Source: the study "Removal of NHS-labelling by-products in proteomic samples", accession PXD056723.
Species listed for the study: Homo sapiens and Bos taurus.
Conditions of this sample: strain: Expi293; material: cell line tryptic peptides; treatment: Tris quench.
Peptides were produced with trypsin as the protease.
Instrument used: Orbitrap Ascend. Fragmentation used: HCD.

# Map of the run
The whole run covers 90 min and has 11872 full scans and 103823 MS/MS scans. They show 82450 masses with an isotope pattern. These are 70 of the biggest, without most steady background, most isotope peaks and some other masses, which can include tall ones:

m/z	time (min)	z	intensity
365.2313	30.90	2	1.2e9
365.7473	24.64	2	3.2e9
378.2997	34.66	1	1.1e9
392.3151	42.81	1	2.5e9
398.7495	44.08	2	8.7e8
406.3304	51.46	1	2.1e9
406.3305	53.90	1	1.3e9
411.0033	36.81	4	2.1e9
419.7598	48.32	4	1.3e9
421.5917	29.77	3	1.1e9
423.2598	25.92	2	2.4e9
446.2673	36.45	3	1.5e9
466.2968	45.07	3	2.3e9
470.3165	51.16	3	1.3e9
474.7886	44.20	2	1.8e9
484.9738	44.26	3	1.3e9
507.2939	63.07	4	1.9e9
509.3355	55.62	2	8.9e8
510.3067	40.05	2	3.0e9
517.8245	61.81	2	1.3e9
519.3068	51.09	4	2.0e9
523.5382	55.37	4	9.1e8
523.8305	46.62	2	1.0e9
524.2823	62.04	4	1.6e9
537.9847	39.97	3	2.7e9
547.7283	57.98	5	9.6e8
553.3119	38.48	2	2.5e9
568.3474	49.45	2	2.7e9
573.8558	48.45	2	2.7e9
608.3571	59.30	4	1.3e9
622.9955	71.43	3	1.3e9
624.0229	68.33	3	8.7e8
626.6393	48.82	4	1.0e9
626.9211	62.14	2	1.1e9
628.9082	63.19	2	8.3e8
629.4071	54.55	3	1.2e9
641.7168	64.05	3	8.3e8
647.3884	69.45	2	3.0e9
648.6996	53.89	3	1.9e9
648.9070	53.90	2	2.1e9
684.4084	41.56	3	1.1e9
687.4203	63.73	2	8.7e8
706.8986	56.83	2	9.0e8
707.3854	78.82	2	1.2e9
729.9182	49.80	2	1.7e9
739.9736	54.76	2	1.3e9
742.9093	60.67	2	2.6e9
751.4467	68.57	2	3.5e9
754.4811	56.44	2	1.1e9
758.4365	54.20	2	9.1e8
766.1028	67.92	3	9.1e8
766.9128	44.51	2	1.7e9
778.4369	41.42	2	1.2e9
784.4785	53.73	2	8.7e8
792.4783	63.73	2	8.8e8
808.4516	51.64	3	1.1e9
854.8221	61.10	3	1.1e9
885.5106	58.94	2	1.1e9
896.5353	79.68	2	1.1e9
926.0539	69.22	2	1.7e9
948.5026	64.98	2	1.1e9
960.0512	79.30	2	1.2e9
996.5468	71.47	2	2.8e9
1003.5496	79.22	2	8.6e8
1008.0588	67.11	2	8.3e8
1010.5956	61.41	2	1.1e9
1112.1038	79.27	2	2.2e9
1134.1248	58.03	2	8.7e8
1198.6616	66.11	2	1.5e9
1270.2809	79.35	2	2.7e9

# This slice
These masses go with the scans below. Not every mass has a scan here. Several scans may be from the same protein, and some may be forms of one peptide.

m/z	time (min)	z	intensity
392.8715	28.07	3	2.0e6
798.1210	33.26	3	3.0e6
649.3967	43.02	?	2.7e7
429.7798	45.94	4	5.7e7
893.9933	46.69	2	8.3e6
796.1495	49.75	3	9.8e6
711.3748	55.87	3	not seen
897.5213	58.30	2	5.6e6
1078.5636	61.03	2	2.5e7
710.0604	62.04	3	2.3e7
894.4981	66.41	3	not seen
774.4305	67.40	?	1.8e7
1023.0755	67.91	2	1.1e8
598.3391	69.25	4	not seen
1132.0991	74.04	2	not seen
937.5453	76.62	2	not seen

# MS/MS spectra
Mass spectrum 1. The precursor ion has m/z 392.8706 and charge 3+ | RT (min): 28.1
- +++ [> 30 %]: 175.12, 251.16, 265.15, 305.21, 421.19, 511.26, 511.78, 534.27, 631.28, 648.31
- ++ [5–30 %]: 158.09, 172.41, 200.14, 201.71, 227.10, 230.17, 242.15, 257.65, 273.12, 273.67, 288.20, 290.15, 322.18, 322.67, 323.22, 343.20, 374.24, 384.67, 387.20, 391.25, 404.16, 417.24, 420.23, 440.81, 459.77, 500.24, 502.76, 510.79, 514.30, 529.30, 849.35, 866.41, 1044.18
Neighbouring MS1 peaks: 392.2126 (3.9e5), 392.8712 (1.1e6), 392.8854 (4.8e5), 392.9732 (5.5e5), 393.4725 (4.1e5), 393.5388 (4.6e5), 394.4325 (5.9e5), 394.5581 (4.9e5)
Rank 1: (tmtpro)-SHNLMDR, probability 99%
What each peak is: 158.09 y1-NH3 | 175.12 y1 | 265.15 b2^2 | 273.12 y2-NH3 | 290.15 y2 | 305.21 tag ion | 322.18 b3^2 | 384.67 y6-NH3^2 | 387.20 parent-NH3^3 | 404.16 y3-NH3 | 421.19 y3 | 529.30 b2 | 534.27 y4 | 631.28 y5-NH3 | 648.31 y5

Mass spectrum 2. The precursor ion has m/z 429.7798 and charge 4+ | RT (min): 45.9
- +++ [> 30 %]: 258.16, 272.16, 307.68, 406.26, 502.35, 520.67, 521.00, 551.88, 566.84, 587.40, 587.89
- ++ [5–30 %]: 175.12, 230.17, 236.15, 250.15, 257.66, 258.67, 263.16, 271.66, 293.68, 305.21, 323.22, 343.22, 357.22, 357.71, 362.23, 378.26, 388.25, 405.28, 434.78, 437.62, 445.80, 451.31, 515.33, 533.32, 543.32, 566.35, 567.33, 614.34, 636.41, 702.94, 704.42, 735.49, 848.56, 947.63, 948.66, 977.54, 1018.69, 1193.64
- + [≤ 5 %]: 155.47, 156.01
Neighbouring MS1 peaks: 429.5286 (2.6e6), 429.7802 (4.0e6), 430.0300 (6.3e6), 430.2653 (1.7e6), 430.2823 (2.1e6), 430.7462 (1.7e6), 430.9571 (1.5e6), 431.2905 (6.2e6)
Rank 1: (tmtpro)-THAVLVALK(tmtpro)R, probability 99%
What each peak is: 175.12 y1 | 263.16 b2-H2O^2 | 272.16 b2^2 | 305.21 tag ion | 307.68 b3^2 | 357.22 b4^2 | 378.26 a1 | 406.26 b1 | 437.62 y9^3 | 445.80 y5^2 | 502.35 y6^2 | 543.32 b2 | 551.88 y7^2 | 587.40 y8^2

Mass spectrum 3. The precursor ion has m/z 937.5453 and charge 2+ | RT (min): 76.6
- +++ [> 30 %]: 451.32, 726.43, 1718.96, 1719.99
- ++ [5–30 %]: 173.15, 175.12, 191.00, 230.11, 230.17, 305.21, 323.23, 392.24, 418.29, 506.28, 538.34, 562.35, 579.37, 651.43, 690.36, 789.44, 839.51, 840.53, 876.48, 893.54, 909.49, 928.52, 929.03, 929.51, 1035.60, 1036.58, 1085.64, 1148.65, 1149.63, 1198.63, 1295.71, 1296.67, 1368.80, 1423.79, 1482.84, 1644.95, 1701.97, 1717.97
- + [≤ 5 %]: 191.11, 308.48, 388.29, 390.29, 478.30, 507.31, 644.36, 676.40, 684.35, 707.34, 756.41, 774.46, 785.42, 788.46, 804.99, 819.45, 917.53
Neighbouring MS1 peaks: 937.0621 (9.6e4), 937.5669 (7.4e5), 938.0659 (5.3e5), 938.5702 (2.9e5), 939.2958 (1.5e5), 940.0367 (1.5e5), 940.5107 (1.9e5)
Rank 1: (tmtpro)-SNPSVFVIFQK(tmtpro), probability 99%
What each peak is: 305.21 tag ion | 392.24 b1 | 451.32 y1 | 478.30 a2 | 506.28 b2 | 562.35 y2-NH3 | 579.37 y2 | 676.40 y9-NH3^2 | 690.36 b4 | 726.43 y3 | 789.44 b5 | 839.51 y4 | 929.03 parent-NH3^2 | 1085.64 y6 | 1148.65 b8 | 1295.71 b9 | 1368.80 y9 | 1423.79 b10 | 1482.84 y10

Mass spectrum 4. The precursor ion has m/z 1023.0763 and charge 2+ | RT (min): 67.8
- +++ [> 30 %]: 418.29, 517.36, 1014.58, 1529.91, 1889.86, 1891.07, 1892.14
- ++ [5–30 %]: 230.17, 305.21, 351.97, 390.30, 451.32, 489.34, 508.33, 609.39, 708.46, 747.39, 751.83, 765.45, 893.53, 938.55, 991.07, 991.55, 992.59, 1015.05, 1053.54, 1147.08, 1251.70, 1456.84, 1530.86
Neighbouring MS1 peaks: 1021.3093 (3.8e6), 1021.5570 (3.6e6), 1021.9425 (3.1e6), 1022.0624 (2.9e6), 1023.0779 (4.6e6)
Rank 1: (tmtpro)-LYNVVVDTEVTGK(tmtpro), probability 99%
What each peak is: 305.21 tag ion | 390.30 a1 | 418.29 b1 | 451.32 y1 | 508.33 y2 | 609.39 y3 | 708.46 y4 | 893.53 b5 | 938.55 y6 | 992.59 b6 | 1014.58 parent-NH3^2 | 1251.70 y9

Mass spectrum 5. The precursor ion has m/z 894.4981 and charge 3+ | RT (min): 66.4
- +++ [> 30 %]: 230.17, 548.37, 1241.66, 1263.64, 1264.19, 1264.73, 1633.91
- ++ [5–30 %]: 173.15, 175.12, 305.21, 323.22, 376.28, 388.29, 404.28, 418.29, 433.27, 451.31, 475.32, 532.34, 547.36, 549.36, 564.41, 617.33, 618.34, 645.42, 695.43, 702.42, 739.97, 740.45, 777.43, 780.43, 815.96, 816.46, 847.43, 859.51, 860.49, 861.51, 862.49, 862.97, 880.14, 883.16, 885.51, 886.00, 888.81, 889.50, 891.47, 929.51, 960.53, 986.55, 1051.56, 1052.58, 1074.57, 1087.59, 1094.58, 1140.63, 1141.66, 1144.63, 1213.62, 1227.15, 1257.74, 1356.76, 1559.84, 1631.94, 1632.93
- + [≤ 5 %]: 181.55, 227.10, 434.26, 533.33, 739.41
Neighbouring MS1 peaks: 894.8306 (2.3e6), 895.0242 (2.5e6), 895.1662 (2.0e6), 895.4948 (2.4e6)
Rank 1: (tmtpro)-VALGNTWK(tmtpro)ENLTELSGGQR, probability 90%
What each peak is: 175.12 y1 | 305.21 tag ion | 376.28 a1 | 404.28 b1 | 475.32 b2 | 617.33 y6 | 645.42 b4 | 739.97 b8^2 | 847.43 y8 | 861.51 b10^2 | 888.81 parent-NH3^3 | 960.53 y9 | 1074.57 y10

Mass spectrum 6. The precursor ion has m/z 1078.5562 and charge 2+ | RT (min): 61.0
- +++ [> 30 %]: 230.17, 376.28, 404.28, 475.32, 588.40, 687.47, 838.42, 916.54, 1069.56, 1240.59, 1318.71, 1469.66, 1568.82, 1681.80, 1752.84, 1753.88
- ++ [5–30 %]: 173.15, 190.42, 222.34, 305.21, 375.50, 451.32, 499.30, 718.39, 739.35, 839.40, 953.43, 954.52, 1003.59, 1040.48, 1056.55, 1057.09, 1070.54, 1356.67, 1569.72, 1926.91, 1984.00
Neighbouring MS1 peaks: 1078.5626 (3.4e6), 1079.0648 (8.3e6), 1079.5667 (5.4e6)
Rank 1: (tmtpro)-VALVNDSLSDVTSTTSSR, probability 99%
What each peak is: 305.21 tag ion | 376.28 a1 | 404.28 b1 | 475.32 b2 | 588.40 b3 | 687.47 b4 | 739.35 y7 | 838.42 y8 | 916.54 b6 | 953.43 y9 | 1003.59 b7 | 1040.48 y10 | 1069.56 parent-H2O^2 | 1240.59 y12 | 1318.71 b10 | 1469.66 y14 | 1681.80 y16 | 1752.84 y17

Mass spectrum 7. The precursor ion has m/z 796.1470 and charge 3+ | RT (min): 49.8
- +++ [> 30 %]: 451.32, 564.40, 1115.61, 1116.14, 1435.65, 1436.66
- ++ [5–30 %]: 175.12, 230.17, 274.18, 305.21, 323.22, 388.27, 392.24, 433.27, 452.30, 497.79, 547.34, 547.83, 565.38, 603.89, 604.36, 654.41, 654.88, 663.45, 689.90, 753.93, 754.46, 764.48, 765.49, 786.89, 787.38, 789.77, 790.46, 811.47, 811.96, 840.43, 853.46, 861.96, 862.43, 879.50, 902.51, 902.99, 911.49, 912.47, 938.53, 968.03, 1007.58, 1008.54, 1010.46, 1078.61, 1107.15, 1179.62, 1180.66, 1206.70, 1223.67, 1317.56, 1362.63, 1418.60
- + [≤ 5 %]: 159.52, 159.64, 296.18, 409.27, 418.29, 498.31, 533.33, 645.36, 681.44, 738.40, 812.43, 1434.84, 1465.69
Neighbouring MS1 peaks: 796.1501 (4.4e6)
Rank 1: (tmtpro)-QK(tmtpro)EVITAQDTVIK(tmtpro) selected as M+1, probability 65%; alternatively (tmtpro)-QK(tmtpro)EVITAQ(deam)DTVIK(tmtpro), probability 20%
Deamidation and a 13C precursor both add about 1 Da.
What each peak is for the first candidate: 433.27 b1 | 451.32 y1 | 547.34 b4^2 | 564.40 y2 | 603.89 b5^2 | 654.41 b6^2 | 811.47 b9^2 | 902.51 b11-H2O^2

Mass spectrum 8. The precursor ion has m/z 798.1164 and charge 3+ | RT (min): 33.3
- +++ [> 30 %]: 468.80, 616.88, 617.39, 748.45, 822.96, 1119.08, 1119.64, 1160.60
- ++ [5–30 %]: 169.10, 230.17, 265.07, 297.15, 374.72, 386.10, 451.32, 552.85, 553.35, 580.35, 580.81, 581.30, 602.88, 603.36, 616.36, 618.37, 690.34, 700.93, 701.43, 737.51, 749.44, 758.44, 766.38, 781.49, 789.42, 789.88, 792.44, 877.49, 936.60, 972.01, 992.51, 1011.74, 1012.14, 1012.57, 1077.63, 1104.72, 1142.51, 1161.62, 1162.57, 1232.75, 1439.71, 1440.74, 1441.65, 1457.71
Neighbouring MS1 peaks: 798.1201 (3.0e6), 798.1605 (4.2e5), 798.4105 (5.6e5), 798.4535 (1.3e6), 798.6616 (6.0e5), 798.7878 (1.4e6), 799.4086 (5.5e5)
Rank 1: (tmtpro)-K(tmtpro)AQPAQPADEPAEK(tmtpro), probability 99%
What each peak is: 169.10 internal PA | 297.15 internal AQP | 374.72 y4^2 | 451.32 y1 | 468.80 b3^2 | 552.85 b5^2 | 580.35 y2 | 580.81 y8^2 | 616.88 b6^2 | 700.93 b8^2 | 701.43 b8^2 M+1 | 737.51 b1 | 748.45 y4 | 749.44 b9-H2O^2 | 758.44 b9^2 | 792.44 parent-NH3^3 | 822.96 b10^2 | 877.49 y5 | 936.60 b3 | 992.51 y6 | 1104.72 b5 | 1160.60 y8 | 1232.75 b6 | 1439.71 y11-NH3

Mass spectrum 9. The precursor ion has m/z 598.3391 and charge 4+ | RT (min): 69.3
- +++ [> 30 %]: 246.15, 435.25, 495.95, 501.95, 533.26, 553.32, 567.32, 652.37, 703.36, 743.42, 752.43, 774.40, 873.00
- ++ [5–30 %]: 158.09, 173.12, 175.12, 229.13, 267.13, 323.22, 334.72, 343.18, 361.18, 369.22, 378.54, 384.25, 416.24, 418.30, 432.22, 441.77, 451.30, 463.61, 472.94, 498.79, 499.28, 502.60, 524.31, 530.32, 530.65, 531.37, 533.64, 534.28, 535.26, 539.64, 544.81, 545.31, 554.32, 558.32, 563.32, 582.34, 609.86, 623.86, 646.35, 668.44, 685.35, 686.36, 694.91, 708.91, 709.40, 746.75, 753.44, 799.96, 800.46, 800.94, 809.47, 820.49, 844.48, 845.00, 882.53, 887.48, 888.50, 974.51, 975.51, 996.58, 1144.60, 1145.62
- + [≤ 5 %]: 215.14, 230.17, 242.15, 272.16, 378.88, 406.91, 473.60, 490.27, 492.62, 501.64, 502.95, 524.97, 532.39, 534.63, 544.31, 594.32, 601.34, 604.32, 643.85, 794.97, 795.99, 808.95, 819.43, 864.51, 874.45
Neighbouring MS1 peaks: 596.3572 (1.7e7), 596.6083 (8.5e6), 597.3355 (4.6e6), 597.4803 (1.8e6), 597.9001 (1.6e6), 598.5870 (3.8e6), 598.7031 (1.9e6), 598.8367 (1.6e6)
Rank 1: (tmtpro)-ILHVDNHIGISIAGLTADAR, probability 99%
What each peak is: 158.09 y1-NH3 | 175.12 y1 | 215.14 internal LT | 229.13 y2-NH3 | 242.15 internal IAG | 246.15 y2 | 267.13 y5^2 | 272.16 internal SIA | 334.72 b3^2 | 343.18 y7-H2O^2 | 361.18 y3 | 378.54 b7^3 | 384.25 b4^2 | 416.24 b8^3 | 418.30 b1 | 432.22 y4 | 435.25 b9^3 | 441.77 b5^2 | 472.94 b10^3 | 490.27 b6-NH3^2 | 498.79 b6^2 | 501.95 b11^3 | 531.37 b2 | 533.26 y5 | 539.64 b12^3 | 544.31 y11^2 | 558.32 b7-H2O^2 | 563.32 b13^3 | 567.32 b7^2 | 582.34 b14^3 | 623.86 b8^2 | 643.85 b9-NH3^2 | 646.35 y6 | 652.37 b9^2 | 668.44 b3 | 685.35 y7-H2O | 703.36 y7 | 708.91 b10^2 | 743.42 b11-H2O^2 | 752.43 b11^2 | 774.40 y8 | 799.96 b12-H2O^2 | 800.46 b12-NH3^2 | 808.95 b12^2 | 844.48 b13^2 | 864.51 b5-H2O | 873.00 b14^2 | 882.53 b5 | 887.48 y9 | 974.51 y10 | 996.58 b6 | 1144.60 y12

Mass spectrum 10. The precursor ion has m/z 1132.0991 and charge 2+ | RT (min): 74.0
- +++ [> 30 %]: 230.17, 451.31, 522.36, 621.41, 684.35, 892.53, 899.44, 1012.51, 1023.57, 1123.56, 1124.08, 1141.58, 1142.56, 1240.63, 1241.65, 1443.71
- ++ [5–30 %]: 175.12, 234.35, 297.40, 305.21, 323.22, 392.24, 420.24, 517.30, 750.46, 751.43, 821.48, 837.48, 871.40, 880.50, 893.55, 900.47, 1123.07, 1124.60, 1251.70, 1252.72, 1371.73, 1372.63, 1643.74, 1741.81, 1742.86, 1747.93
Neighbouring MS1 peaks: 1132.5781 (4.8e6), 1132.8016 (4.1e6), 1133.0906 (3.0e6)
Rank 1: (tmtpro)-SYESQIEVMAAEVAK(tmtpro), probability 99%
What each peak is: 305.21 tag ion | 392.24 b1 | 451.31 y1 | 522.36 y2 | 621.41 y3 | 684.35 b3 | 750.46 y4 | 892.53 y6 | 899.44 b5 | 1012.51 b6 | 1023.57 y7 | 1123.07 parent-H2O^2 | 1123.56 b7-H2O | 1141.58 b7 | 1240.63 b8 | 1251.70 y9

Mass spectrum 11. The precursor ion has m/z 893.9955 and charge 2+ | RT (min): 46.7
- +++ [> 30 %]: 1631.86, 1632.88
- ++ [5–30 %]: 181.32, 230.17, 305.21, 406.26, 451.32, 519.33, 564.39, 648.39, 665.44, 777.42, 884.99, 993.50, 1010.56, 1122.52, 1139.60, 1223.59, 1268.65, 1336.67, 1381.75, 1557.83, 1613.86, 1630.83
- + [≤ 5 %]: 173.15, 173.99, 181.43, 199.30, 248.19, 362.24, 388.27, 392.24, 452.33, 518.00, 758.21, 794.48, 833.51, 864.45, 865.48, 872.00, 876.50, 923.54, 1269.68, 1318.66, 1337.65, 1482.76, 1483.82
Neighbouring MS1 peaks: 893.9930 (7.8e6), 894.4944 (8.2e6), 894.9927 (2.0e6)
Rank 1: (tmtpro)-TIEESEETLK(tmtpro), probability 99%
What each peak is: 305.21 tag ion | 406.26 b1 | 451.32 y1 | 519.33 b2 | 564.39 y2 | 648.39 b3 | 665.44 y3 | 777.42 b4 | 794.48 y4 | 864.45 b5 | 884.99 parent-H2O^2 | 923.54 y5 | 993.50 b6 | 1010.56 y6 | 1122.52 b7 | 1139.60 y7 | 1223.59 b8 | 1268.65 y8 | 1318.66 b9-H2O | 1336.67 b9 | 1381.75 y9

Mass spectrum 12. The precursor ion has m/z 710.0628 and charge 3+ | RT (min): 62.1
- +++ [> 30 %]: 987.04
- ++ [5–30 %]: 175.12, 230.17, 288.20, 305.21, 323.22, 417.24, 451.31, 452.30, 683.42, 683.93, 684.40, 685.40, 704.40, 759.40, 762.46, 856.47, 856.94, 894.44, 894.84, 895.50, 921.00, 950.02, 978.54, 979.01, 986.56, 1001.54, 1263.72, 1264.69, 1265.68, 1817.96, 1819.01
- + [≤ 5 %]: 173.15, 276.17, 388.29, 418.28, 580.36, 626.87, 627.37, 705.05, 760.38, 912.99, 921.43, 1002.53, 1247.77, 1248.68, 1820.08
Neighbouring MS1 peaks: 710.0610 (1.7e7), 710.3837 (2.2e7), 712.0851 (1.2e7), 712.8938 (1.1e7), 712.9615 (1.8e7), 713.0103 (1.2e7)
Rank 1: (tmtpro)-FQELK(tmtpro)DVQDELR, probability 90%
What each peak is: 175.12 y1 | 288.20 y2 | 305.21 tag ion | 417.24 y3 | 685.40 b6^2 | 704.40 parent-NH3^3 | 759.40 y6 | 856.47 b9^2 | 921.00 b10^2

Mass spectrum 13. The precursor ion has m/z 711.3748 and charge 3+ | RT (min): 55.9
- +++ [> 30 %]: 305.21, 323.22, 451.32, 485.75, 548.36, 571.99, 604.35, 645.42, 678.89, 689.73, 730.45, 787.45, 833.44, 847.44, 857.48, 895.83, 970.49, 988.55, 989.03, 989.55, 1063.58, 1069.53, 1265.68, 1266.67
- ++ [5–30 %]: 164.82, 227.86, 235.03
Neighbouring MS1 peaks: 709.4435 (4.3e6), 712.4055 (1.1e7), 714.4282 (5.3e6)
Rank 1: (tmtpro)-QSPLGFEVHDEITVTR, probability 80%
What each peak is: 485.75 y8^2 | 730.45 b4 | 787.45 b5 | 833.44 y7 | 970.49 y8 | 1063.58 b7

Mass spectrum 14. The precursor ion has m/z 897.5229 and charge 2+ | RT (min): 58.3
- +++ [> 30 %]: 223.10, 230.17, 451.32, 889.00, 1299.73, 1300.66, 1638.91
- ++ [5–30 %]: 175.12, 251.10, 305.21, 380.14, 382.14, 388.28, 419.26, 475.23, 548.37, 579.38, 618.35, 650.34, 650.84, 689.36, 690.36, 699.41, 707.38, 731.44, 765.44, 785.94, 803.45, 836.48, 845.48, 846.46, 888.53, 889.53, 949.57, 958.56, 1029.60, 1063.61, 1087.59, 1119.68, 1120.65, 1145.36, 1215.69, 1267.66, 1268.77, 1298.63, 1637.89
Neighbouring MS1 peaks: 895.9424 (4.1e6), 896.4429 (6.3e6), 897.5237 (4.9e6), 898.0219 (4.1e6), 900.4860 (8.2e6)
Rank 1: (tmtpro)-NQALNIAWQK(tmtpro), probability 65%; alternatively (tmtpro)-NQAINIAWQK(tmtpro), probability 30%
These differ only by I and L, which have the same mass.
What each peak is for the first candidate: 419.26 b1 | 451.32 y1 | 579.38 y2 | 618.35 b3 | 731.44 b4 | 765.44 y3 | 836.48 y4 | 845.48 b5 | 888.53 parent-H2O^2 | 889.00 parent-NH3^2 | 949.57 y5 | 958.56 b6 | 1029.60 b7 | 1063.61 y6 | 1215.69 b8

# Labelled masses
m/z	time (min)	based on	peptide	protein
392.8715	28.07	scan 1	(tmtpro)-SHNLMDR	ZC3HAV1
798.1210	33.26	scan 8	(tmtpro)-K(tmtpro)AQPAQPADEPAEK(tmtpro)	PSMA1
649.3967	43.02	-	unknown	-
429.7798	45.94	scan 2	(tmtpro)-THAVLVALK(tmtpro)R	PSMA1
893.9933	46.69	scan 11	(tmtpro)-TIEESEETLK(tmtpro)	SMC2
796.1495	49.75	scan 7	(tmtpro)-QK(tmtpro)EVITAQDTVIK(tmtpro) selected as M+1 (uncertain)	SMC2
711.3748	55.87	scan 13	(tmtpro)-QSPLGFEVHDEITVTR (uncertain)	SMC2, if the peptide is right
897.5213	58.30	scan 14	(tmtpro)-NQALNIAWQK(tmtpro) (I or L uncertain)	SMC2
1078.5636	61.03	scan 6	(tmtpro)-VALVNDSLSDVTSTTSSR	ZC3HAV1
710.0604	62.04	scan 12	(tmtpro)-FQELK(tmtpro)DVQDELR	SMC2
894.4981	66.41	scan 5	(tmtpro)-VALGNTWK(tmtpro)ENLTELSGGQR	SMC2
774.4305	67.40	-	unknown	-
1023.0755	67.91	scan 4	(tmtpro)-LYNVVVDTEVTGK(tmtpro)	SMC2
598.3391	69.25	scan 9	(tmtpro)-ILHVDNHIGISIAGLTADAR	PSMA1
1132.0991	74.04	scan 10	(tmtpro)-SYESQIEVMAAEVAK(tmtpro)	SMC2
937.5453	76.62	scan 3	(tmtpro)-SNPSVFVIFQK(tmtpro)	ZC3HAV1

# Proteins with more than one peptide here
- Scans 1, 3 and 6: 3 peptides of Zinc finger CCCH-type antiviral protein 1 (ZC3HAV1, Q7Z2W4). These scans cover residues 190-196, 486-503 and 872-882 of its 902 residues.
- Scans 2, 8 and 9: 3 peptides of Proteasome subunit alpha type-1 (PSMA1, P25786). These scans cover residues 42-51, 63-82 and 243-256 of its 263 residues.
- Scans 4, 5, 7, 10, 11, 12 and 14: 7 peptides of Structural maintenance of chromosomes protein 2 (SMC2, O95347). These scans cover residues 549-561, 678-689, 751-760, 849-863, 878-890, 1027-1036 and 1072-1090 of its 1197 residues. Scan 13 may belong here too.